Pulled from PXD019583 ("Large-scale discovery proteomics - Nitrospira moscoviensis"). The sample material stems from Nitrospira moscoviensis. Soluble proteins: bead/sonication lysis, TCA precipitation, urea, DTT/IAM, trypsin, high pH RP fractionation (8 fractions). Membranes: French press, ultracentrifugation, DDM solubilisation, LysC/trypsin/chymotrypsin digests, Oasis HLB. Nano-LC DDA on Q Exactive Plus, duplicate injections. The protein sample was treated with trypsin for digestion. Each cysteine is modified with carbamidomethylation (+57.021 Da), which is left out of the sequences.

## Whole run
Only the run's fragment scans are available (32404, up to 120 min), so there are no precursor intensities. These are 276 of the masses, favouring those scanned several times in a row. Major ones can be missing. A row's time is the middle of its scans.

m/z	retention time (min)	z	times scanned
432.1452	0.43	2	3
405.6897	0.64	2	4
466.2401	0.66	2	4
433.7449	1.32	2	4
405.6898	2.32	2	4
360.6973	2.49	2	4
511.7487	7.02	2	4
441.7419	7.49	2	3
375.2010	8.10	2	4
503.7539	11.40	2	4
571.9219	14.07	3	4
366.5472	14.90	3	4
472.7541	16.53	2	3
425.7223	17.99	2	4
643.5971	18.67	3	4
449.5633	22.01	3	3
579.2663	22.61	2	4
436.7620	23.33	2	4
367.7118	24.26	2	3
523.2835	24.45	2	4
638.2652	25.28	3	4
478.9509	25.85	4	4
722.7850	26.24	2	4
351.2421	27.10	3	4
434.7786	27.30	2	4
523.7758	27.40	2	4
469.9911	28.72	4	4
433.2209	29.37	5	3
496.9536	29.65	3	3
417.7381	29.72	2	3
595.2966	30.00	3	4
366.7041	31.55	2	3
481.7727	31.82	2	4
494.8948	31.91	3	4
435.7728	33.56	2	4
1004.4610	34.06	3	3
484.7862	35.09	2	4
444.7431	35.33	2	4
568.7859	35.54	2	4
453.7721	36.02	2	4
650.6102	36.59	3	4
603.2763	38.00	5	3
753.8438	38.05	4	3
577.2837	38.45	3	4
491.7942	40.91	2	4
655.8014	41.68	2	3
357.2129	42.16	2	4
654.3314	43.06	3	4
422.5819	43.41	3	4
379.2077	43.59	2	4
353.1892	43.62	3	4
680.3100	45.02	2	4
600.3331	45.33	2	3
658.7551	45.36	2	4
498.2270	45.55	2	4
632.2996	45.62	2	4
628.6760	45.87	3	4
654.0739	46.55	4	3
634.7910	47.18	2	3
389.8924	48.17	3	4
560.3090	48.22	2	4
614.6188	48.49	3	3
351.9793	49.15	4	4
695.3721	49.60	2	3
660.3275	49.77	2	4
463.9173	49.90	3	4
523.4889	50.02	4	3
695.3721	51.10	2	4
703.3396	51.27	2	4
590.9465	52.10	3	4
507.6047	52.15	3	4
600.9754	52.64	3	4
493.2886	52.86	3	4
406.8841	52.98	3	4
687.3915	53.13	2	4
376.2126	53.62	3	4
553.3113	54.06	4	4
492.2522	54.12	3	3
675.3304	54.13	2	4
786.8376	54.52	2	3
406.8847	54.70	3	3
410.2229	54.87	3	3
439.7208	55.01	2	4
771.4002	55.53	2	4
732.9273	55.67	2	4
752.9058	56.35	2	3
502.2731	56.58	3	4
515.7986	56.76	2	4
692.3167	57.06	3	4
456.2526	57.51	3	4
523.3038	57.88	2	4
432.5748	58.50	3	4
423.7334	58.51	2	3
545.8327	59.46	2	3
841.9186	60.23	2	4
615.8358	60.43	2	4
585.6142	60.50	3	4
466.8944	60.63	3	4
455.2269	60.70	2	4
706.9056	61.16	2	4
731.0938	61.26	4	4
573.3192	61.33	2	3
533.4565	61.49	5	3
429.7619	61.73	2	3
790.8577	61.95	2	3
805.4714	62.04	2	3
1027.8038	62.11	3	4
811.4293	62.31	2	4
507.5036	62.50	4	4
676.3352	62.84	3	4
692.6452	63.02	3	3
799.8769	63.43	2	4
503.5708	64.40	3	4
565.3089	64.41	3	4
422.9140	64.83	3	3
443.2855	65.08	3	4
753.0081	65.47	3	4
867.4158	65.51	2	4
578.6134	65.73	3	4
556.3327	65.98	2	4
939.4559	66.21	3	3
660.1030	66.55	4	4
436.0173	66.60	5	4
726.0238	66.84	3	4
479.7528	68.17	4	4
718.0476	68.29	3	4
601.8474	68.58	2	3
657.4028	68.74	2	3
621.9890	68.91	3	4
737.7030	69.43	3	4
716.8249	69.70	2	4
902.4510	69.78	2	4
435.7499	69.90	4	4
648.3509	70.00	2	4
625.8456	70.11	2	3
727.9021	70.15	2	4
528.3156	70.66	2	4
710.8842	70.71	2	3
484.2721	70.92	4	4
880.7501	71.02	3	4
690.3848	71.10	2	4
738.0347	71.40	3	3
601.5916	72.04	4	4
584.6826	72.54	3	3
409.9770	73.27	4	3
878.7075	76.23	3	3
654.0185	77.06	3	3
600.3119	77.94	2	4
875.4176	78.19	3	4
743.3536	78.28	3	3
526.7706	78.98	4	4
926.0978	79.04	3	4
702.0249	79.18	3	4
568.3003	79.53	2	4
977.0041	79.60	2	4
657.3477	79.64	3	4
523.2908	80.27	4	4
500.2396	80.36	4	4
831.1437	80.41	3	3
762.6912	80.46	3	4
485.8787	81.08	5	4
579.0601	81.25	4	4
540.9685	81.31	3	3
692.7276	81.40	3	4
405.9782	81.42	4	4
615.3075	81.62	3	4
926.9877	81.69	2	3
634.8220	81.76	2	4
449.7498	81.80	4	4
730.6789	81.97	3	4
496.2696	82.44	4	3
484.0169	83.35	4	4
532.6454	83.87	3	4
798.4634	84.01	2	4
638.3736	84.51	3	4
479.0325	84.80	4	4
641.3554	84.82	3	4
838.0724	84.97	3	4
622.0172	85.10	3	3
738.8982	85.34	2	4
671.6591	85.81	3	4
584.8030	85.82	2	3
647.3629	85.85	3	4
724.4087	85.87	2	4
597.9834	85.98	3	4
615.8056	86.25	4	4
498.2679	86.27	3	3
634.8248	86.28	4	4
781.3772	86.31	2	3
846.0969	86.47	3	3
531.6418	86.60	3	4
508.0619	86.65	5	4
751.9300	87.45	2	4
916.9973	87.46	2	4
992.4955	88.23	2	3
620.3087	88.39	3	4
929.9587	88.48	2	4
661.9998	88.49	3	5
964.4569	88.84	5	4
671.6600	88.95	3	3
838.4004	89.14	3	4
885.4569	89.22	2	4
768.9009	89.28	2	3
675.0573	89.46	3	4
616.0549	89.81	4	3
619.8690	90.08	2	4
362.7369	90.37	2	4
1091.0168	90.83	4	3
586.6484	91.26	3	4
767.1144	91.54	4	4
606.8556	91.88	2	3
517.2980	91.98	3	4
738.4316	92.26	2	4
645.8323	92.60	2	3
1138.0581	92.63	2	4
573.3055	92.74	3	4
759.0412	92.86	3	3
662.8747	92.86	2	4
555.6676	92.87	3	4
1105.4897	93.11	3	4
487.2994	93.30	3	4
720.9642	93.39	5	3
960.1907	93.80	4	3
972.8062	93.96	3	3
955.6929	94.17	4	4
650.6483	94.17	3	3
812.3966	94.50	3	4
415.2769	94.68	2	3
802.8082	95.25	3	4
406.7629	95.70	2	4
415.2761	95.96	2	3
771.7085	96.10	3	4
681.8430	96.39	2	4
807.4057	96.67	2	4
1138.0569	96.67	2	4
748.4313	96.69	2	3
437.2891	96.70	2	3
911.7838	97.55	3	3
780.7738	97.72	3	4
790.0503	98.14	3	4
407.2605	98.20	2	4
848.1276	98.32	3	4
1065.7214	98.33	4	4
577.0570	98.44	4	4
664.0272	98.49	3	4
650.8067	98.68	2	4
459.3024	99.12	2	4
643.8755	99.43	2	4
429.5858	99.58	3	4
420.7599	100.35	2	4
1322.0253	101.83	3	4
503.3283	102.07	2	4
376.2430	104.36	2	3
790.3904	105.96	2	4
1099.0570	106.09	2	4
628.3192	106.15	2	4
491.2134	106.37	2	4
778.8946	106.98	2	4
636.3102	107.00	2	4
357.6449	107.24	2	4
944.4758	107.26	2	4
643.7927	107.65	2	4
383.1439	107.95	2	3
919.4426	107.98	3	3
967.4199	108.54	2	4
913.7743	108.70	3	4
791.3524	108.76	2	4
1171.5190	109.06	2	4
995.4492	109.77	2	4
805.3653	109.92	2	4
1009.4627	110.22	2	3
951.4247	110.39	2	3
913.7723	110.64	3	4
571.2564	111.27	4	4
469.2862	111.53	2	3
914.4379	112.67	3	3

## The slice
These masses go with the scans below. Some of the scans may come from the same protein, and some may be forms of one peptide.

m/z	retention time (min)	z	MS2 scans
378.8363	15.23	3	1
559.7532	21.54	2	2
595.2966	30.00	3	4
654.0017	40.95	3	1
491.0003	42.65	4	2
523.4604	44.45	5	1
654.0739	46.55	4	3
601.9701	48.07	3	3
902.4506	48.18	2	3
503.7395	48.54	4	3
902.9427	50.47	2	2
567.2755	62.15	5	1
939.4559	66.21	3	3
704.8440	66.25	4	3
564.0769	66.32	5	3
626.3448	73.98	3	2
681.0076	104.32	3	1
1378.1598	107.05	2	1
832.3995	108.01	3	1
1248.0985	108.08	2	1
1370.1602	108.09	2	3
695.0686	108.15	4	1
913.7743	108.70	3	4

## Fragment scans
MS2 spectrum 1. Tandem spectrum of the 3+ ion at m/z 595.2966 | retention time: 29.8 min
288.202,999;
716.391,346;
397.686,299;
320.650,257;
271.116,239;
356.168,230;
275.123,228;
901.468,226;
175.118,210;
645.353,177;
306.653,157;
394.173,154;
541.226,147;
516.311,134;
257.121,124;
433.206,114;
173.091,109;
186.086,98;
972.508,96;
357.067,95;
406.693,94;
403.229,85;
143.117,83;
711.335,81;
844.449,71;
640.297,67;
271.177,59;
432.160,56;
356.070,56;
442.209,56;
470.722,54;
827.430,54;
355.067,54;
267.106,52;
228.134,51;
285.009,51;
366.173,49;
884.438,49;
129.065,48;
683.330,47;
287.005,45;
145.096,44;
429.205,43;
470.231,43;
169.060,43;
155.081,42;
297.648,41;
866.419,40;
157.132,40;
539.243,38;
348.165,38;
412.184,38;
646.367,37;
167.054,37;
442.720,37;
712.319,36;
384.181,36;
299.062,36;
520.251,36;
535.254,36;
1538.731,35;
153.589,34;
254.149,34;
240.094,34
Peak assignments: {"y1 +R": 175.12, "y2 +I": 288.20, "y3 +D": 403.23, "y4 +I": 516.31, "y5 +E": 645.35, "y6 +A": 716.39, "y7 +Q": 844.45, "y8 +G": 901.47, "y9 +A": 972.51, "b2 +HH": 275.12, "b3 +H": 412.18, "b4 +E": 541.23, "b4 2+": 271.12, "b5 +V": 640.30, "b5 2+": 320.65, "b6 +A": 711.34, "b6 2+": 356.17, "b7 2+ +T": 406.69, "b8 2+ +A": 442.21, "b9 2+ +G": 470.72, "y2-NH3": 271.18, "y7-NH3": 827.43, "y8-NH3": 884.44, "y8-NH3 2+": 442.72, "b3-H2O": 394.17, "b7-H2O 2+": 397.69, "b8-H2O 2+": 433.21, "a6": 683.33, "internal AG": 129.07, "internal AT-CO": 145.10, "internal AT-H2O": 155.08, "internal AT": 173.09, "internal GQ": 186.09, "internal AGQ": 257.12, "internal HE": 267.11, "internal HEV-H2O": 348.17, "internal HEV": 366.17}
Interpretation: HHHEVATAGQAEIDIR, probability 99%
Protein: Glutamine synthetase (glnA, A0A0K2G9R8)

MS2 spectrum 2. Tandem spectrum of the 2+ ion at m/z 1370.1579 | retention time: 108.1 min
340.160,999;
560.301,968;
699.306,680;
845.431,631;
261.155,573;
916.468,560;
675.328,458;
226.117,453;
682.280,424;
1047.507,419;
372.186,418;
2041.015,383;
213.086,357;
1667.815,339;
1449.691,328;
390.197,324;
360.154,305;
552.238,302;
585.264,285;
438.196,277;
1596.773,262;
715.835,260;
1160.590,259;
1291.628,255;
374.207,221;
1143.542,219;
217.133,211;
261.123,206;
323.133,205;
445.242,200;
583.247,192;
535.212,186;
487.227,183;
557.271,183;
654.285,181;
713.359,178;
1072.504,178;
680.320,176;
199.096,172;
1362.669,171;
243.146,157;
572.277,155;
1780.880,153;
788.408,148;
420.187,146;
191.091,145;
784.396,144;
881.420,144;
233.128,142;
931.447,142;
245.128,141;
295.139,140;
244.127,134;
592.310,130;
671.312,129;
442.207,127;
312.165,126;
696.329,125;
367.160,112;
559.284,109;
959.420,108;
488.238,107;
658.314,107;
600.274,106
Peak assignments: {"y2 +NK": 261.16, "y3 +E": 390.20, "y5 +GI": 560.30, "y6 +D": 675.33, "y7 +L": 788.41, "y8 +G": 845.43, "y9 +A": 916.47, "y10 +M": 1047.51, "y11 +L": 1160.59, "y12 +M": 1291.63, "y13 +A": 1362.67, "y14 +S": 1449.69, "y15 +F": 1596.77, "y16 +A": 1667.82, "y17 +L": 1780.88, "y19 +PY": 2041.02, "b2 +FP": 245.13, "b3 +D": 360.15, "b6 +PGA": 585.26, "b7 +N": 699.31, "b9 +PY": 959.42, "b10 +L": 1072.50, "b11 +A": 1143.54, "y2-H2O": 243.15, "y2-NH3": 244.13, "y3-H2O": 372.19, "b7-NH3": 682.28, "a2": 217.13, "a6": 557.27, "a7": 671.31, "internal PD": 213.09, "internal PGA": 226.12, "internal PY-CO": 233.13, "internal PY": 261.12, "internal PGAN": 340.16, "internal PDPG": 367.16, "internal PYL": 374.21, "internal PDPGA": 438.20, "internal PYLA": 445.24, "internal PDPGAN": 552.24, "internal PYLAF": 592.31, "internal PGANPY": 600.27}
Interpretation: FPDPGANPYLAFSAMLMAGLDGIENK, probability 99%
Protein: Glutamine synthetase (glnA, A0A0K2G9R8)

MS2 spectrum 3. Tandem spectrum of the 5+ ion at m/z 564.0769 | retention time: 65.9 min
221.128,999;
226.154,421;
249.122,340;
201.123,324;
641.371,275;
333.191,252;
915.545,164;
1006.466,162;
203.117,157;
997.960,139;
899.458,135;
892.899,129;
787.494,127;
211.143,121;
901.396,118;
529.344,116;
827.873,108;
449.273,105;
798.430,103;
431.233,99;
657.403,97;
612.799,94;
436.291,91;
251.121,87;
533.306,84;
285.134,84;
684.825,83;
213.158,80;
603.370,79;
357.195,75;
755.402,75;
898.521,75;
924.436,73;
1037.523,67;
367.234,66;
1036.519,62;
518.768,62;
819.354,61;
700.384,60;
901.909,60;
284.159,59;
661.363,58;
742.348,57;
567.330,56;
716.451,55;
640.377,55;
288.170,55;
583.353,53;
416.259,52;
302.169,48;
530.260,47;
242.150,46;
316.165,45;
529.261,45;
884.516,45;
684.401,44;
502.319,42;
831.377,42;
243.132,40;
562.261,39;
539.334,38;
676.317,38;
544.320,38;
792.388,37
Peak assignments: {"y2 +WK": 333.19, "y4 +SI": 533.31, "y5 +Q": 661.36, "y6 +H": 798.43, "y8 +HT": 1036.52, "y8 2+": 518.77, "y10 2+ +GM": 612.80, "y12 2+ +GS": 684.83, "y15 2+ +GDN": 827.87, "y16 2+ +F": 901.40, "y18 2+ +PI": 1006.47, "b2 +TV": 201.12, "b3 +T": 302.17, "y2-NH3": 316.17, "y12-NH3 2+": 676.32, "y15-NH3 2+": 819.35, "y16-NH3 2+": 892.90, "y18-NH3 2+": 997.96, "b3-H2O": 284.16, "b4-H2O": 431.23, "b5-H2O": 562.26, "internal MPK": 357.20, "internal PKPI": 436.29, "internal PIFGD": 530.26, "internal PKPIFG": 640.38, "y8 M+1": 1037.52}
Interpretation: TVTFMPKPIFGDNGSGMHTHQSIWK, probability 99%
Protein: Glutamine synthetase (glnA, A0A0K2G9R8)

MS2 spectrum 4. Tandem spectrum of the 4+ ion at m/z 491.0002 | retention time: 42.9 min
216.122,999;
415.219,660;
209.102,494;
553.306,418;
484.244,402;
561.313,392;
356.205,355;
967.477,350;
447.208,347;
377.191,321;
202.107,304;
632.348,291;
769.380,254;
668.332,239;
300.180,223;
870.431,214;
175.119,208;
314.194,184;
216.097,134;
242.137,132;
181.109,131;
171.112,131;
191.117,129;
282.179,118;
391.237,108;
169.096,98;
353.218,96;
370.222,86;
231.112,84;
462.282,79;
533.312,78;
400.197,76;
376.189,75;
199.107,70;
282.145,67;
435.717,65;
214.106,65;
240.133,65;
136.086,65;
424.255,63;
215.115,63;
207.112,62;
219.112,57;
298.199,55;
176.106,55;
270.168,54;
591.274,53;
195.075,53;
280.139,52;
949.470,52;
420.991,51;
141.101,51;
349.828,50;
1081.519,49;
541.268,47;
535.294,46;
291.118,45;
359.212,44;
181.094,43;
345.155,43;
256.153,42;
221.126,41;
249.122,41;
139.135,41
Peak assignments: {"y1 +R": 175.12, "y4 +SYK": 553.31, "y5 +N[Deamidated]": 668.33, "y6 +T": 769.38, "y7 +T": 870.43, "y7 2+": 435.72, "y8 +P": 967.48, "y8 2+": 484.24, "y9 +N": 1081.52, "y9 2+": 541.27, "b2 +HA": 209.10, "b4 +PA": 377.19, "b6 +LA": 561.31, "b7 +A": 632.35, "y4-H2O": 535.29, "y6-H2O 2+": 376.19, "y8-H2O": 949.47, "a2": 181.11, "internal AP-CO": 141.10, "internal AP": 169.10, "internal PT-CO": 171.11, "internal AF-CO": 191.12, "internal PT": 199.11, "internal TN": 216.10, "internal AF": 219.11, "internal FT-CO": 221.13, "internal FT-H2O": 231.11, "internal APA": 240.13, "internal FT": 249.12, "internal PAL": 282.18, "internal APAL": 353.22, "internal PALAA": 424.26}
Interpretation: HAPALAAFTNPTTN[Deamidated]SYKR, probability 99%
Protein: Glutamine synthetase (glnA, A0A0K2G9R8)

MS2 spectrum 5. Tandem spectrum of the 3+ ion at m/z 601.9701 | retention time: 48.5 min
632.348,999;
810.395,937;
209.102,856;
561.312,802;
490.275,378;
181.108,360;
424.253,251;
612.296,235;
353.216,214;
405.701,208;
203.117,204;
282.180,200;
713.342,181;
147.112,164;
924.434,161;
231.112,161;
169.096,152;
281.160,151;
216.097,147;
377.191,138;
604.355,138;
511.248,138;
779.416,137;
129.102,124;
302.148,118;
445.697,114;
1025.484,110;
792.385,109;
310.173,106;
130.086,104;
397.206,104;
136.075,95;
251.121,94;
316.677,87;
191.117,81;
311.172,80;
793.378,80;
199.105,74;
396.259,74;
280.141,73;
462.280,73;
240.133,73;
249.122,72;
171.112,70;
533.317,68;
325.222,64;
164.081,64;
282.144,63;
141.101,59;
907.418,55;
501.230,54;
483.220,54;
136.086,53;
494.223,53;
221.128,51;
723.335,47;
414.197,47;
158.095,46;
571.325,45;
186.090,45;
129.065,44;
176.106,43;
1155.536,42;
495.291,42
Relative to scan 4, this peptide measures about 157.08 Da lighter. Recurring here: scan 4's b2, b4, b6 and b7. Moved by the same mass, divided by the ion's charge: that scan's y5 to 511.25 (y4 here), y6 to 612.30 (y5 here), y7 to 713.34 (y6 here), y8 to 810.40 (y7 here), y8 2+ to 405.70 (y7 2+ here).
Peak assignments: {"y1 +K": 147.11, "y2 +Y": 310.17, "y3 +S": 397.21, "y3 2+": 199.11, "y4 +N": 511.25, "y5 +T": 612.30, "y6 +T": 713.34, "y7 +P": 810.40, "y7 2+": 405.70, "y8 +N": 924.43, "y9 +T": 1025.48, "b2 +HA": 209.10, "b4 +PA": 377.19, "b5 +L": 490.28, "b6 +A": 561.31, "b6 2+": 281.16, "b7 +A": 632.35, "b7 2+": 316.68, "b8 +F": 779.42, "y1-H2O": 129.10, "y1-NH3": 130.09, "y4-NH3": 494.22, "y7-H2O": 792.39, "y8-NH3": 907.42, "a2": 181.11, "a5": 462.28, "a6": 533.32, "a7": 604.36, "internal AP-CO": 141.10, "internal AP": 169.10, "internal TN": 216.10, "internal FT-CO": 221.13, "internal FT-H2O": 231.11, "internal APA": 240.13, "internal FT": 249.12, "internal PAL": 282.18, "internal APAL": 353.22, "internal TNPT": 414.20, "internal PALAA": 424.25, "internal PTTNS": 501.23, "internal PALAAF": 571.33, "imm(Y)": 136.08}
Interpretation: HAPALAAFTNPTTNSYK, probability 99%
Protein: Glutamine synthetase (glnA, A0A0K2G9R8)

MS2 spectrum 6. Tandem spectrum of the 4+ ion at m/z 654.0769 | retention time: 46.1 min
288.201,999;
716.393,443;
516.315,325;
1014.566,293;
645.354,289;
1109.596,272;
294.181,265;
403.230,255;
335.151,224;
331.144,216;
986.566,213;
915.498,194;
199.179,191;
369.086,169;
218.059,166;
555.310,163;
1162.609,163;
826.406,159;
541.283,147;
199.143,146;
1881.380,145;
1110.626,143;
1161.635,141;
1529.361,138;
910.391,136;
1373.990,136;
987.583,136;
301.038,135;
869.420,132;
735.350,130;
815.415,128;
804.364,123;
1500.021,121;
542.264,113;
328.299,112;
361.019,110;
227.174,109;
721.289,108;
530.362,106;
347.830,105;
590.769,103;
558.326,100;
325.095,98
Against scan 1, this peptide measures about 829.41 Da heavier. The peaks in common include that scan's y2, y3, y4, y5 and y6. Moved by the same mass, divided by the ion's charge: that scan's b5 2+ to 735.35 (b12 2+ here).
Peak assignments: {"y2 +IR": 288.20, "y3 +D": 403.23, "y4 +I": 516.32, "y5 +E": 645.35, "y6 +A": 716.39, "b2 +CG": 218.06, "b3 +I": 331.14, "b12 2+": 735.35, "y15-NH3 2+": 815.42}
Interpretation: CGIEIEKHHHEVATAGQAEIDIR, probability 90%
Protein: Glutamine synthetase (glnA, A0A0K2G9R8)

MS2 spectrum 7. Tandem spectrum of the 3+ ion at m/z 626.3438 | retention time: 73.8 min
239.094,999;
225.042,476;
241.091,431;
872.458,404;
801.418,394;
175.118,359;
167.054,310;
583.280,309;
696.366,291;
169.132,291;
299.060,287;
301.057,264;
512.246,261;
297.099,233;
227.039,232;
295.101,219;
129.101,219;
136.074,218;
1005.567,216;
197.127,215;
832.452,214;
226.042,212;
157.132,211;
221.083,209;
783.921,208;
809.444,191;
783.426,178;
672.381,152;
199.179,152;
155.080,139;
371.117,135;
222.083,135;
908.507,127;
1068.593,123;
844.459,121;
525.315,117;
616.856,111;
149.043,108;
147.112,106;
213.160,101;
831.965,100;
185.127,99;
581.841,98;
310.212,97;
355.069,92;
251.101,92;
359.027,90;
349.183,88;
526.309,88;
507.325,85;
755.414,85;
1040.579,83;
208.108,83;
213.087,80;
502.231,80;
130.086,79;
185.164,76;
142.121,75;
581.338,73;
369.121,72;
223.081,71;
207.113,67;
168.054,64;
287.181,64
Peak assignments: {"y1 +R": 175.12, "y3 +SS": 349.18, "y4 +Y": 512.25, "y5 +A": 583.28, "y6 +L": 696.37, "y7 +L": 809.44, "y8 +V": 908.51, "y9 +P": 1005.57, "b5": 525.32, "b6 +F": 672.38, "b7 +E": 801.42, "b8 +A": 872.46, "b10 +PV": 1068.59, "b7-H2O": 783.43, "a8": 844.46, "a10": 1040.58, "internal PVL": 310.21, "internal PGFEA": 502.23, "imm(Y)": 136.07}
Interpretation: RLTPGFEAPVLLAYSSR, probability 99%
Protein: Glutamine synthetase (glnA, A0A0K2G9R8)

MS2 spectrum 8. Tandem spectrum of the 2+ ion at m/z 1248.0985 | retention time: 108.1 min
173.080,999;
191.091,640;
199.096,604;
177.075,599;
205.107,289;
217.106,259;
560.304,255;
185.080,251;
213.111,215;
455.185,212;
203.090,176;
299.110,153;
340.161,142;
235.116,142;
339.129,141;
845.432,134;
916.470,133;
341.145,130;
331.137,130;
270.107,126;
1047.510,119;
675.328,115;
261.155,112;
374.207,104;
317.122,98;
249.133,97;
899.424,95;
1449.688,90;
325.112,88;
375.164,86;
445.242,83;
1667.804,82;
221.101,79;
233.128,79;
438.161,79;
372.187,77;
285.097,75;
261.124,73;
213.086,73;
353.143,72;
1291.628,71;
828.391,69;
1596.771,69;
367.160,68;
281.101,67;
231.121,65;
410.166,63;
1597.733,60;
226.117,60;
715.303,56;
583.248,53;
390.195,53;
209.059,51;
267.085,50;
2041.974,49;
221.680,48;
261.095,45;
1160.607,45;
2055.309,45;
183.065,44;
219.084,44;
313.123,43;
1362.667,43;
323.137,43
Compared with scan 2, this peptide measures about 244.12 Da lighter. Shared peaks include scan 2's y9, y10, y11, y12, y13, y14, y15 and y16. Shifted by that mass: that scan's b6 to 341.15 (b4 here), b7 to 455.19 (b5 here), b9 to 715.30 (b7 here), b10 to 828.39 (b8 here), b11 to 899.42 (b9 here).
Peak assignments: {"y2 +NK": 261.16, "y3 +E": 390.20, "y5 +GI": 560.30, "y6 +D": 675.33, "y8 +GL": 845.43, "y9 +A": 916.47, "y10 +M": 1047.51, "y11 +L": 1160.61, "y12 +M": 1291.63, "y13 +A": 1362.67, "y14 +S": 1449.69, "y15 +F": 1596.77, "y16 +A": 1667.80, "b2 +DP": 213.09, "b3 +G": 270.11, "b4 +A": 341.15, "b5 +N": 455.19, "b7 +PY": 715.30, "b8 +L": 828.39, "b9 +A": 899.42, "y3-H2O": 372.19, "b4-H2O": 323.14, "b5-NH3": 438.16, "internal PGA": 226.12, "internal PGAN": 340.16, "internal PYL": 374.21, "internal NPY": 375.16, "internal PYLA": 445.24}
Interpretation: DPGANPYLAFSAMLMAGLDGIENK, probability 99%
Protein: Glutamine synthetase (glnA, A0A0K2G9R8)

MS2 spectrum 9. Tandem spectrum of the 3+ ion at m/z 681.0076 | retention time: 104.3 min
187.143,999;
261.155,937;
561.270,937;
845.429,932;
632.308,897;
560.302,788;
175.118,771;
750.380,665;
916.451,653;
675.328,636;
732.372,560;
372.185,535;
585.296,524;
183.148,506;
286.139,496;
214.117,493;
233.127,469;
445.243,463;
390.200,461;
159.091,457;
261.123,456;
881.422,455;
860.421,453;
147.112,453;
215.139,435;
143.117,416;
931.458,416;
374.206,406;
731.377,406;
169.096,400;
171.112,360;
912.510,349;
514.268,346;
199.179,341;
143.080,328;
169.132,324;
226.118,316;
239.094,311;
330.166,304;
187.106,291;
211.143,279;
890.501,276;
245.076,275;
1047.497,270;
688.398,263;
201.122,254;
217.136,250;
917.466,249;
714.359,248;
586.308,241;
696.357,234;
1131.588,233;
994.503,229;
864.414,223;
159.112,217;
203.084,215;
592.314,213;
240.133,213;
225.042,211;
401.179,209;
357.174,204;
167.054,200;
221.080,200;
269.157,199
Compared with scan 8, this peptide measures about 454.18 Da lighter. Shared peaks include scan 8's y2, y3, y5, y6 and y8. Shifted by that mass: scan 8's b7 to 261.12 (b2 here), b8 to 374.21 (b3 here), b9 to 445.24 (b4 here).
Peak assignments: {"y1 +K": 147.11, "y2 +N": 261.16, "y3 +E": 390.20, "y5 +GI": 560.30, "y6 +D": 675.33, "y8 +GL": 845.43, "b2 +PY": 261.12, "b3 +L": 374.21, "b4 +A": 445.24, "b5 +F": 592.31, "b7 +SA": 750.38, "b8 +M": 881.42, "b9 +L": 994.50, "y3-H2O": 372.19, "b7-H2O": 732.37, "a2": 233.13, "internal GLD": 286.14, "internal IEN": 357.17}
Interpretation: PYLAFSAMLMAGLDGIENK, probability 99%
Protein: Glutamine synthetase (glnA, A0A0K2G9R8)

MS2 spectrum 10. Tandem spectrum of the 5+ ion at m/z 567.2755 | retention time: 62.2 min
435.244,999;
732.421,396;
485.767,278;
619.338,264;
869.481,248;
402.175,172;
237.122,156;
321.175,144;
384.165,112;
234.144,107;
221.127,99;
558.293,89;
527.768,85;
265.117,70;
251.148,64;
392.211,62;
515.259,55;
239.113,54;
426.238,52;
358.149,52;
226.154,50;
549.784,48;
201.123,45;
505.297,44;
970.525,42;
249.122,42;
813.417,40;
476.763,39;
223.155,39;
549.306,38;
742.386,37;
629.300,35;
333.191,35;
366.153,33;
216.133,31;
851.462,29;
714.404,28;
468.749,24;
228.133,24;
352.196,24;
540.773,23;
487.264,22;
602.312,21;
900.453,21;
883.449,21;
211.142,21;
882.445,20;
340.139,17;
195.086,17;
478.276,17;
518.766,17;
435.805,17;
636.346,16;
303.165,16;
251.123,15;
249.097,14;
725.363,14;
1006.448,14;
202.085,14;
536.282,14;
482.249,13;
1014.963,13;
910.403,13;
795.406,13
Peak assignments: {"y2 +WK": 333.19, "y8 2+": 518.77, "b2 +TV": 201.12, "y7-NH3": 882.45, "b8-H2O": 900.45, "y7-NH3 M+1": 883.45}
Interpretation: TVTFM[Oxidation]PKPIFGDNGSGMHTHQSIWK, probability 35% / TVTFMPKPIFGDNGSGM[Oxidation]HTHQSIWK, probability 25%
Protein: Glutamine synthetase (glnA, A0A0K2G9R8), if the peptide is right

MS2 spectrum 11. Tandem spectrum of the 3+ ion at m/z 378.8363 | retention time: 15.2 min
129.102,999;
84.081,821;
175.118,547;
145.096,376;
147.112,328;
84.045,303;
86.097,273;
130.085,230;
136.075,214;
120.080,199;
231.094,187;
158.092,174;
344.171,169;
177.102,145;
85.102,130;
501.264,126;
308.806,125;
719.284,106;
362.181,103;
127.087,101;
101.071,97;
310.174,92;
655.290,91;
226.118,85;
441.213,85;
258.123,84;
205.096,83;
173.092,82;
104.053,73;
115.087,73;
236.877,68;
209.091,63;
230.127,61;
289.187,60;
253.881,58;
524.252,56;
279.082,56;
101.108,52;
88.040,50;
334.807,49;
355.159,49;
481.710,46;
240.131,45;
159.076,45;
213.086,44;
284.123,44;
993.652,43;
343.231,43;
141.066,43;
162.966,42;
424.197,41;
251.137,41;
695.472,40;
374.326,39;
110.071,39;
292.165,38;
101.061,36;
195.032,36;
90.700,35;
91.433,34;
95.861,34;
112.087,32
Peak assignments: {"y1 +K": 147.11, "y2 +Y": 310.17, "y3 +M": 441.21, "y5 +MM[Oxidation]": 719.28, "y6 2+ +K": 424.20, "y7 2+ +D": 481.71, "b2 +TA": 173.09, "y1-H2O": 129.10, "y1-NH3": 130.09, "y2-H2O": 292.17, "y4-CH4SO": 524.25, "y5-CH4SO": 655.29, "a2": 145.10, "imm(K-NH3)": 84.08, "imm(D)": 88.04, "imm(K)": 101.11, "imm(M)": 104.05, "imm(Y)": 136.08}
Interpretation: TADKMM[Oxidation]MYK, probability 50% / TADKM[Oxidation]MMYK, probability 45%
Protein: Glutamine synthetase (glnA, A0A0K2G9R8)

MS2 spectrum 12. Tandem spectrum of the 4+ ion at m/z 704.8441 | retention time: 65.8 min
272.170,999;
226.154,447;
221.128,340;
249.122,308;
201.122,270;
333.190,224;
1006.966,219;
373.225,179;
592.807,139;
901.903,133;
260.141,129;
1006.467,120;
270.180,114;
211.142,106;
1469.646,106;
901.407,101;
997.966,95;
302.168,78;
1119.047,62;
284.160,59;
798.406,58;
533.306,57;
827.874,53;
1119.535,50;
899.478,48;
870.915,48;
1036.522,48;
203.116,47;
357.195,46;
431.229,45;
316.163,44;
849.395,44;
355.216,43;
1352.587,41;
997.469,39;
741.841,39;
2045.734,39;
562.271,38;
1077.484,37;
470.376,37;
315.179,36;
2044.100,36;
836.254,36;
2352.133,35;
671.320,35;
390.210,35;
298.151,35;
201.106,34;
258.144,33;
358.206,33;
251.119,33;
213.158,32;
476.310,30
Same neutral mass as scan 3, at another charge and at about the same time. Recurring here: scan 3's b2, b3, y2, y4, y8, y15 2+, y16 2+ and y18 2+.
Peak assignments: {"y2 +WK": 333.19, "y4 +SI": 533.31, "y7 +THQ": 899.48, "y8 +H": 1036.52, "y13 2+": 741.84, "y15 2+ +GD": 827.87, "y16 2+ +F": 901.41, "y18 2+ +PI": 1006.47, "y18 3+": 671.32, "y20 2+ +PK": 1119.05, "b2 +TV": 201.12, "b3 +T": 302.17, "y2-H2O": 315.18, "y2-NH3": 316.16, "y18-H2O 2+": 997.47, "y18-NH3 2+": 997.97, "b3-H2O": 284.16, "b4-H2O": 431.23, "b5-H2O": 562.27, "internal MPK": 357.20, "y16 2+ M+1": 901.90, "y18 2+ M+1": 1006.97}
Interpretation: TVTFMPKPIFGDNGSGMHTHQSIWK, probability 90%
Protein: Glutamine synthetase (glnA, A0A0K2G9R8)

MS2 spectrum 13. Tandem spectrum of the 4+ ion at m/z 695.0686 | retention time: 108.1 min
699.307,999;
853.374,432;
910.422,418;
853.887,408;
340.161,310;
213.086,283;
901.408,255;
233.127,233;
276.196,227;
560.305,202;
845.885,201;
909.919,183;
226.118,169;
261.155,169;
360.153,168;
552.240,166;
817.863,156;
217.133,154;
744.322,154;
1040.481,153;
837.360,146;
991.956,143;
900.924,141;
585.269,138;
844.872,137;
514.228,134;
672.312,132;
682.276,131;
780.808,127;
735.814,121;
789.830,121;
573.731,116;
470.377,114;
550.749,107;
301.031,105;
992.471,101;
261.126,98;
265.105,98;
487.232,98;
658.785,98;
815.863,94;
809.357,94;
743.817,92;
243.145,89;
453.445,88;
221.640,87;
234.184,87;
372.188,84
Peak assignments: {"y2 +NK": 261.16, "y5 +GIE": 560.31, "y14 2+": 744.32, "y15 2+ +F": 817.86, "y16 2+ +A": 853.37, "y17 2+ +L": 909.92, "b3 +FPD": 360.15, "b5 +PG": 514.23, "b6 +A": 585.27, "b7 +N": 699.31, "y2-H2O": 243.15, "y3-H2O": 372.19, "y14-NH3 2+": 735.81, "y15-NH3 2+": 809.36, "y16-NH3 2+": 844.87, "y17-H2O 2+": 900.92, "y17-NH3 2+": 901.41, "b7-NH3": 682.28, "a2": 217.13, "internal PD": 213.09, "internal PGA": 226.12, "internal PGAN": 340.16, "internal PDPGAN": 552.24}
Interpretation: FPDPGANPYLAFSAMLMAGLDGIENK with a calcium ion in place of two protons (+37.947 Da) (unlocalised), probability 40%
Protein: Glutamine synthetase (glnA, A0A0K2G9R8), if the peptide is right

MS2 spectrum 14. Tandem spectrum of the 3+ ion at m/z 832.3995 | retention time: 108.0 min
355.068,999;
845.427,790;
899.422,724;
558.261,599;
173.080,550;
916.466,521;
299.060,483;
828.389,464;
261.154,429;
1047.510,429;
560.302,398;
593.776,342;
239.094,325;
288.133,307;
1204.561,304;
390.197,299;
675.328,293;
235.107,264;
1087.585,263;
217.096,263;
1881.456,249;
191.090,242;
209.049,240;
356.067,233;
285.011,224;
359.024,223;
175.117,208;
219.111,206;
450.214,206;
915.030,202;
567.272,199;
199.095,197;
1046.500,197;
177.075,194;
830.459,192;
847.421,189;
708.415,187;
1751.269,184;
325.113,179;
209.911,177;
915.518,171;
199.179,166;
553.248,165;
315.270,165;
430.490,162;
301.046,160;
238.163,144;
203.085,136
Same neutral mass as scan 8, at another charge and at about the same time. Shared peaks include that scan's b9, y2, y3, y5, y6, y8, y9 and y10.
Peak assignments: {"y2 +NK": 261.15, "y3 +E": 390.20, "y5 +GI": 560.30, "y6 +D": 675.33, "y8 +GL": 845.43, "y9 +A": 916.47, "y10 +M": 1047.51, "b8": 828.39, "b9 +A": 899.42, "b10 +F": 1046.50, "b12 +SA": 1204.56}
Interpretation: DPGANPYLAFSAMLMAGLDGIENK, probability 90%
Protein: Glutamine synthetase (glnA, A0A0K2G9R8)

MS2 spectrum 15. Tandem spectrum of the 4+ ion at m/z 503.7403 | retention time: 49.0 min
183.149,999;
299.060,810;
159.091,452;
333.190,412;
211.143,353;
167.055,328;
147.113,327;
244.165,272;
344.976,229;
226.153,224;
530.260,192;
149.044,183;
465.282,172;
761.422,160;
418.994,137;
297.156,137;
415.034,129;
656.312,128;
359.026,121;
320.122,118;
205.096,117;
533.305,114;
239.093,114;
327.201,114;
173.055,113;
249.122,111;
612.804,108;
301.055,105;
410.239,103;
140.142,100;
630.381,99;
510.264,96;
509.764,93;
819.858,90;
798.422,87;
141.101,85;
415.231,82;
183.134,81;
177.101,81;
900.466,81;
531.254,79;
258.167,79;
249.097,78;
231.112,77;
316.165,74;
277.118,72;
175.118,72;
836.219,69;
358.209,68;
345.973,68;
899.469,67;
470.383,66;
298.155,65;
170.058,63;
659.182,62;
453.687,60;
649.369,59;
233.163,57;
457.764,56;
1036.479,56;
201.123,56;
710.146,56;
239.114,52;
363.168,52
Relative to scan 12, this peptide measures about 804.42 Da lighter. Recurring here: scan 12's y2, y4 and y7.
Peak assignments: {"y1 +K": 147.11, "y2 +W": 333.19, "y4 +SI": 533.31, "y6 +HQ": 798.42, "y7 +T": 899.47, "y10 2+ +GMH": 612.80, "y11 2+ +S": 656.31, "b2 +PI": 211.14, "b3 +F": 358.21, "b4 +G": 415.23, "b5 +D": 530.26, "y2-NH3": 316.17, "y8-H2O 2+": 509.76, "a2": 183.15, "internal FGD": 320.12, "imm(W)": 159.09, "y8-H2O 2+ M+1": 510.26}
Interpretation: PIFGDNGSGMHTHQSIWK, probability 99%
Protein: Glutamine synthetase (glnA, A0A0K2G9R8)

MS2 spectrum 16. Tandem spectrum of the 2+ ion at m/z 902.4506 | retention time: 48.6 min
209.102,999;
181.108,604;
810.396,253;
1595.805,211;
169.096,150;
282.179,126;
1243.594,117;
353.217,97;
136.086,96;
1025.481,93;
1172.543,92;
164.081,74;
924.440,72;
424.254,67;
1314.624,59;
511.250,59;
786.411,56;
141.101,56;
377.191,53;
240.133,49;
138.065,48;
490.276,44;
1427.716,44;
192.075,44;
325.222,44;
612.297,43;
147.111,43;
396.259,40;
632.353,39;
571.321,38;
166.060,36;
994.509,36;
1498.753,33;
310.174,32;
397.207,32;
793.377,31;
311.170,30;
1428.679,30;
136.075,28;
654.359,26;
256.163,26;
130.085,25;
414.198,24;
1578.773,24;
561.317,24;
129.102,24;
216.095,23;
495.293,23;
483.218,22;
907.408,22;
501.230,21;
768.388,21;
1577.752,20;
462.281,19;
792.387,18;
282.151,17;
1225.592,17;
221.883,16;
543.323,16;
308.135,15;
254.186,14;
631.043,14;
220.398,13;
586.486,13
Same neutral mass as scan 5, in a different charge state and at about the same time. Recurring here: that scan's y1, y2, y3, y4, y5, y7, y8 and y9.
Peak assignments: {"y1 +K": 147.11, "y2 +Y": 310.17, "y3 +S": 397.21, "y4 +N": 511.25, "y5 +T": 612.30, "y7 +PT": 810.40, "y8 +N": 924.44, "y9 +T": 1025.48, "y10 +F": 1172.54, "y11 +A": 1243.59, "y12 +A": 1314.62, "y13 +L": 1427.72, "y14 +A": 1498.75, "y15 +P": 1595.81, "b2 +HA": 209.10, "b4 +PA": 377.19, "b5 +L": 490.28, "b6 +A": 561.32, "b7 +A": 632.35, "b10 +FTN": 994.51, "y1-H2O": 129.10, "y1-NH3": 130.09, "y7-H2O": 792.39, "y7-NH3": 793.38, "y8-NH3": 907.41, "y11-H2O": 1225.59, "y15-NH3": 1578.77, "a2": 181.11, "a5": 462.28, "internal AP-CO": 141.10, "internal AP": 169.10, "internal TN": 216.10, "internal APA": 240.13, "internal ALA": 256.16, "internal PAL": 282.18, "internal APAL": 353.22, "internal TNPT": 414.20, "internal PALAA": 424.25, "internal PTTNS": 501.23, "internal PALAAF": 571.32, "imm(Y)": 136.08}
Interpretation: HAPALAAFTNPTTNSYK, probability 99%
Protein: Glutamine synthetase (glnA, A0A0K2G9R8)

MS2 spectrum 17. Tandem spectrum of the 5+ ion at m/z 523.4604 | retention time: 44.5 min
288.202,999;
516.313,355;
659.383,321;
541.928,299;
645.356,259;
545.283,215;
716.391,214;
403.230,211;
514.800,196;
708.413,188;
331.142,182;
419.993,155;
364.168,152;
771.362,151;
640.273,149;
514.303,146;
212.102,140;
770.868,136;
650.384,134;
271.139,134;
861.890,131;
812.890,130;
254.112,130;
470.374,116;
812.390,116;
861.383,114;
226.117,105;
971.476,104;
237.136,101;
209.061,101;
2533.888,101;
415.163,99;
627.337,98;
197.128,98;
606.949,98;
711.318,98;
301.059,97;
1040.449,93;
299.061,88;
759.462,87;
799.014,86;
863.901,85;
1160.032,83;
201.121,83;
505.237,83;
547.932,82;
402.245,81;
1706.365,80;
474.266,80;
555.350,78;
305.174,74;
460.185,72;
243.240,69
Same neutral mass as scan 6, in a different charge state, but 2 min earlier. The peaks in common include scan 6's b3, y2, y3, y4, y5 and y6.
Peak assignments: {"y2 +IR": 288.20, "y3 +D": 403.23, "y4 +I": 516.31, "y5 +E": 645.36, "y6 +A": 716.39, "b3 +CGI": 331.14, "b4 +E": 460.19, "b13 2+": 770.87, "b14 3+ +T": 547.93, "b7-H2O": 812.39}
Interpretation: CGIEIEKHHHEVATAGQAEIDIR, probability 90%
Protein: Glutamine synthetase (glnA, A0A0K2G9R8)

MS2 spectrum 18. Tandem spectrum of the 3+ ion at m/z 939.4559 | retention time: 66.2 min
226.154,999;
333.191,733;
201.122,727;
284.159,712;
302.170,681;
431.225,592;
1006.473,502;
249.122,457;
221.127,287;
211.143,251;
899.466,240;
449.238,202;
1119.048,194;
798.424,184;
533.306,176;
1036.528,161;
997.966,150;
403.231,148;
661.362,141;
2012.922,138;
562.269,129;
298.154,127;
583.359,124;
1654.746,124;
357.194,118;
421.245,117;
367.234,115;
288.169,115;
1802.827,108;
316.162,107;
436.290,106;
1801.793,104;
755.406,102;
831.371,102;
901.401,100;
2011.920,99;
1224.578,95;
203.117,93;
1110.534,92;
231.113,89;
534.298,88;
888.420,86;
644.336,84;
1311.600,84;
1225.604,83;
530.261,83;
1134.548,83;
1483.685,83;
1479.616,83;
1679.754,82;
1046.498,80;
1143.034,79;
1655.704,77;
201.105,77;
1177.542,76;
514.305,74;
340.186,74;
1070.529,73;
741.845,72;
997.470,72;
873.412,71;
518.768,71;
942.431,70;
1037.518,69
Same neutral mass as scan 12, in a different charge state and at about the same time. Recurring here: that scan's y2, y4, y7, y8, y13 2+, y16 2+, y18 2+ and y20 2+.
Peak assignments: {"y2 +WK": 333.19, "y4 +SI": 533.31, "y5 +Q": 661.36, "y6 +H": 798.42, "y7 +T": 899.47, "y8 +H": 1036.53, "y8 2+": 518.77, "y10 +GM": 1224.58, "y13 2+ +NGS": 741.85, "y15 +GD": 1654.75, "y16 +F": 1801.79, "y16 2+": 901.40, "y18 +PI": 2011.92, "y18 2+": 1006.47, "y19 2+ +K": 1070.53, "y20 2+ +P": 1119.05, "b2 +TV": 201.12, "b3 +T": 302.17, "b4 +F": 449.24, "y2-NH3": 316.16, "y5-NH3": 644.34, "y18-H2O 2+": 997.47, "y18-NH3 2+": 997.97, "y20-NH3 2+": 1110.53, "b3-H2O": 284.16, "b4-H2O": 431.23, "b5-H2O": 562.27, "b22-NH3 2+": 1177.54, "a4": 421.25, "internal PI": 211.14, "internal TF-CO": 221.13, "internal PK": 226.15, "internal TF-H2O": 231.11, "internal TF": 249.12, "internal MPK": 357.19, "internal PKPI": 436.29, "internal PIFGD": 530.26, "internal PKPIF": 583.36, "y18 M+1": 2012.92}
Interpretation: TVTFMPKPIFGDNGSGMHTHQSIWK, probability 99%
Protein: Glutamine synthetase (glnA, A0A0K2G9R8)

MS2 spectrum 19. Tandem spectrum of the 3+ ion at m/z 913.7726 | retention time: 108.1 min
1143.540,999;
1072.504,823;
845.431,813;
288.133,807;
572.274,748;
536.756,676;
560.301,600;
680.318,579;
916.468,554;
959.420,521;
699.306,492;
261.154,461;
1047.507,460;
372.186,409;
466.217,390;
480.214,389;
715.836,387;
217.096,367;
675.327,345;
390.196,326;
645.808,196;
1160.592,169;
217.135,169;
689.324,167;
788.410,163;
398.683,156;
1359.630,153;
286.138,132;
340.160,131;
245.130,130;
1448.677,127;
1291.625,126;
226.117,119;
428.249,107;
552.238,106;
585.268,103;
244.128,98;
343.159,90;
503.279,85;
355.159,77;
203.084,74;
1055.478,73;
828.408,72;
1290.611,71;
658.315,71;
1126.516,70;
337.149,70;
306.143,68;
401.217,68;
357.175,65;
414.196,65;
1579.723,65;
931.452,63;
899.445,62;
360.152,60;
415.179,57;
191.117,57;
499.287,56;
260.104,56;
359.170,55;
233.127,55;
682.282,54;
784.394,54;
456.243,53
Peak assignments: {"y2 +NK": 261.15, "y3 +E": 390.20, "y4 +I": 503.28, "y5 +G": 560.30, "y6 +D": 675.33, "y7 +L": 788.41, "y8 +G": 845.43, "y9 +A": 916.47, "y10 +M": 1047.51, "y11 +L": 1160.59, "y12 +M": 1291.63, "b2 +PF": 245.13, "b3 +D": 360.15, "b6 +PGA": 585.27, "b7 +N": 699.31, "b9 +PY": 959.42, "b10 +L": 1072.50, "b11 +A": 1143.54, "b12 +F": 1290.61, "b14 +SA": 1448.68, "b15 +M": 1579.72, "y2-NH3": 244.13, "y3-H2O": 372.19, "y8-NH3": 828.41, "y9-NH3": 899.45, "b7-NH3": 682.28, "b10-NH3": 1055.48, "b11-NH3": 1126.52, "b13-H2O": 1359.63, "a2": 217.14, "internal AM": 203.08, "internal PGA": 226.12, "internal MAG": 260.10, "internal GLD": 286.14, "internal AFS-H2O": 288.13, "internal AFS": 306.14, "internal PGAN": 340.16, "internal GLDG": 343.16, "internal IEN": 357.18, "internal GIEN": 414.20, "internal DGIE": 415.18}
Interpretation: PFDPGANPYLAFSAMLMAGLDGIENK, probability 40% / FPDPGANPYLAFSAMLMAGLDGIENK, probability 30%

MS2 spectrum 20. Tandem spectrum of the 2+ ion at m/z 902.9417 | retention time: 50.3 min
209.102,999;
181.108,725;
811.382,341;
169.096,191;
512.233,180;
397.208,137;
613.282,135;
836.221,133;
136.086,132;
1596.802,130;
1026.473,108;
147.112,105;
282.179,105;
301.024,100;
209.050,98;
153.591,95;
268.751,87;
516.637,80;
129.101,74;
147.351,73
Compared with scan 5, this peptide measures about 0.98 Da heavier. Shared peaks include scan 5's b2, y1 and y3. Moved by the same mass: scan 5's y4 to 512.23, y5 to 613.28, y7 to 811.38, y9 to 1026.47.
Peak assignments: {"y1 +K": 147.11, "y3 +SY": 397.21, "y4 +N[Deamidated]": 512.23, "y5 +T": 613.28, "y7 +PT": 811.38, "y9 +TN": 1026.47, "y15": 1596.80, "b2 +HA": 209.10, "y1-H2O": 129.10, "a2": 181.11, "internal AP": 169.10, "internal PAL": 282.18}
Interpretation: HAPALAAFTNPTTN[Deamidated]SYK, probability 90%
Protein: Glutamine synthetase (glnA, A0A0K2G9R8)

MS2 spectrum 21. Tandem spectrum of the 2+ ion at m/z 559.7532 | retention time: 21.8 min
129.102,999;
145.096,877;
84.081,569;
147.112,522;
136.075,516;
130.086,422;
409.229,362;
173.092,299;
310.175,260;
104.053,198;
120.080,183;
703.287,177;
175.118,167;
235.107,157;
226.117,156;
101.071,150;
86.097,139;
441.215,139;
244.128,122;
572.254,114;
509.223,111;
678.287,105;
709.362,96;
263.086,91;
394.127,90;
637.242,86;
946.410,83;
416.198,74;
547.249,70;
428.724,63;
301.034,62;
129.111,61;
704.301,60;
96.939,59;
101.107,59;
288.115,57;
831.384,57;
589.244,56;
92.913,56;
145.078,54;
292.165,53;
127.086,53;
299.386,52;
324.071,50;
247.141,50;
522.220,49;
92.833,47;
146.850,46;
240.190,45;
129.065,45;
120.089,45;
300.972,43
Peak assignments: {"y1 +K": 147.11, "y2 +Y": 310.18, "y3 +M": 441.22, "y4 +M": 572.25, "y5 +M": 703.29, "y6 +K": 831.38, "y6 2+": 416.20, "y7 +D": 946.41, "y8 2+ +A": 509.22, "b2 +TA": 173.09, "b3 +D": 288.12, "b5 +KM": 547.25, "b6 +M": 678.29, "y1-H2O": 129.10, "y1-NH3": 130.09, "y2-H2O": 292.17, "a2": 145.10, "internal DK": 244.13, "internal MM": 263.09, "internal MMM": 394.13, "internal KMMM": 522.22, "imm(K-NH3)": 84.08, "imm(K)": 101.11, "imm(M)": 104.05, "imm(Y)": 136.08}
Interpretation: TADKMMMYK, probability 99%
Protein: Glutamine synthetase (glnA, A0A0K2G9R8)

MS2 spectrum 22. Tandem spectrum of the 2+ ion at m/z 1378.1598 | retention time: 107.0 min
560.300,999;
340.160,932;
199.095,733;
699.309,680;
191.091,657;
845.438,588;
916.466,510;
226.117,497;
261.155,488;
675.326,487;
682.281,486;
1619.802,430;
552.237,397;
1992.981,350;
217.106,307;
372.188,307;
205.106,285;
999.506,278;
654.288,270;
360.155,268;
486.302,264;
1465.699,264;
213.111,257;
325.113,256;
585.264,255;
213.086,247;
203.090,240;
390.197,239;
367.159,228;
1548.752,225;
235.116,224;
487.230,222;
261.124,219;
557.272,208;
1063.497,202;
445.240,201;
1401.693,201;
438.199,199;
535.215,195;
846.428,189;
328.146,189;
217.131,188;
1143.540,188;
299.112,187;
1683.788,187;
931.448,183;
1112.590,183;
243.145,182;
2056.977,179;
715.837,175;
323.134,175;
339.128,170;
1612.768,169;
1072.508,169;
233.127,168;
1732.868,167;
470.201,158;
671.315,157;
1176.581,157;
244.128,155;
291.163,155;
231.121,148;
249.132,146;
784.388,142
Against scan 2, the neutral mass is about 16.00 Da heavier. Shared peaks include that scan's b10, b11, y2, y3, y5, y6, y8 and y9. Moved by the same mass: that scan's y10 to 1063.50, y11 to 1176.58, y14 to 1465.70, y15 to 1612.77, y16 to 1683.79.
Peak assignments: {"y2 +NK": 261.16, "y3 +E": 390.20, "y5 +GI": 560.30, "y6 +D": 675.33, "y8 +GL": 845.44, "y9 +A": 916.47, "y10 +M[Oxidation]": 1063.50, "y11 +L": 1176.58, "y14 +SAM": 1465.70, "y15 +F": 1612.77, "y16 +A": 1683.79, "y19 +PYL": 2056.98, "b3 +FPD": 360.16, "b6 +PGA": 585.26, "b7 +N": 699.31, "b10 +PYL": 1072.51, "b11 +A": 1143.54, "y2-H2O": 243.15, "y2-NH3": 244.13, "y3-H2O": 372.19, "y10-CH4SO": 999.51, "y11-CH4SO": 1112.59, "y14-CH4SO": 1401.69, "y16-CH4SO": 1619.80, "b7-NH3": 682.28, "a2": 217.13, "a6": 557.27, "a7": 671.32, "internal PGA": 226.12, "internal PGAN": 340.16, "internal PDPG": 367.16, "internal PDPGA": 438.20, "internal PYLA": 445.24, "internal PDPGAN": 552.24}
Interpretation: FPDPGANPYLAFSAMLM[Oxidation]AGLDGIENK, probability 98%
Protein: Glutamine synthetase (glnA, A0A0K2G9R8)

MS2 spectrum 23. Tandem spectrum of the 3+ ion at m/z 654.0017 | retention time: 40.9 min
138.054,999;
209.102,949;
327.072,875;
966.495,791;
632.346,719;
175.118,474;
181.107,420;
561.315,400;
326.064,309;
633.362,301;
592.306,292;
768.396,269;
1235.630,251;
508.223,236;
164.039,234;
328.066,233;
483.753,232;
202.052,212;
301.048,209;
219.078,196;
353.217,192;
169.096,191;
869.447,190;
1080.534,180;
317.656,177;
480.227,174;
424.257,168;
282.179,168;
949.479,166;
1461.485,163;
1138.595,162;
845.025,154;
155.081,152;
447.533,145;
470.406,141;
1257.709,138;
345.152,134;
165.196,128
Compared with scan 4, the neutral mass is about 0.99 Da lighter. Shared peaks include scan 4's b2, b6, b7 and y1. Shifted by that mass, divided by the ion's charge: scan 4's y6 to 768.40, y7 to 869.45, y8 to 966.50, y8 2+ to 483.75, y9 to 1080.53.
Peak assignments: {"y1 +R": 175.12, "y6": 768.40, "y7 +T": 869.45, "y8 +P": 966.50, "y8 2+": 483.75, "y9 +N": 1080.53, "b2 +HA": 209.10, "b6": 561.32, "b7 +A": 632.35, "y8-NH3": 949.48, "a2": 181.11, "internal AP": 169.10, "internal PAL": 282.18, "internal APAL": 353.22, "internal PALAA": 424.26}
Interpretation: HAPALAAFTNPTTNSYKR, probability 90%
Protein: Glutamine synthetase (glnA, A0A0K2G9R8)

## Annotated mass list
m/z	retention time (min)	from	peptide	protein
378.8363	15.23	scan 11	TADKMM[Oxidation]MYK (site uncertain)	glnA
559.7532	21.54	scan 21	TADKMMMYK	glnA
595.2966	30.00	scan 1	HHHEVATAGQAEIDIR	glnA
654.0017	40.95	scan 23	HAPALAAFTNPTTNSYKR	glnA
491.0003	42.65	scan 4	HAPALAAFTNPTTN[Deamidated]SYKR	glnA
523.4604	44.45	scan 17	CGIEIEKHHHEVATAGQAEIDIR	glnA
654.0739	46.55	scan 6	CGIEIEKHHHEVATAGQAEIDIR	glnA
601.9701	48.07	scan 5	HAPALAAFTNPTTNSYK	glnA
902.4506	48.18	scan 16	HAPALAAFTNPTTNSYK	glnA
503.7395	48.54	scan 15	PIFGDNGSGMHTHQSIWK	glnA
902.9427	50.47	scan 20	HAPALAAFTNPTTN[Deamidated]SYK	glnA
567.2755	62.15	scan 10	TVTFM[Oxidation]PKPIFGDNGSGMHTHQSIWK (only a guess)	glnA, if the peptide is right
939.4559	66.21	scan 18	TVTFMPKPIFGDNGSGMHTHQSIWK	glnA
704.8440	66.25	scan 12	TVTFMPKPIFGDNGSGMHTHQSIWK	glnA
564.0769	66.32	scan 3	TVTFMPKPIFGDNGSGMHTHQSIWK	glnA
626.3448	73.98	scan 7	RLTPGFEAPVLLAYSSR	glnA
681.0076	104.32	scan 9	PYLAFSAMLMAGLDGIENK	glnA
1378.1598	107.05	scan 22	FPDPGANPYLAFSAMLM[Oxidation]AGLDGIENK	glnA
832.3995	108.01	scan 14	DPGANPYLAFSAMLMAGLDGIENK	glnA
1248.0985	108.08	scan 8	DPGANPYLAFSAMLMAGLDGIENK	glnA
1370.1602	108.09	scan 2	FPDPGANPYLAFSAMLMAGLDGIENK	glnA
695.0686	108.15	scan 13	FPDPGANPYLAFSAMLMAGLDGIENK, carrying a calcium ion in place of two protons (+37.947 Da) at an undetermined site (only a guess)	glnA, if the peptide is right
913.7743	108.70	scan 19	PFDPGANPYLAFSAMLMAGLDGIENK (only a guess)	-

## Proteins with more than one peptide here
- Scans 1, 2, 3, 4, 5, 6, 7, 8, 9, 11, 12, 14, 15, 16, 17, 18, 20, 21, 22 and 23: 11 peptides of Glutamine synthetase (glnA, A0A0K2G9R8). These scans cover residues 201-223, 230-238, 251-275, 303-336 and 360-385 of its 469 residues. Scans 10 and 13 may belong here too.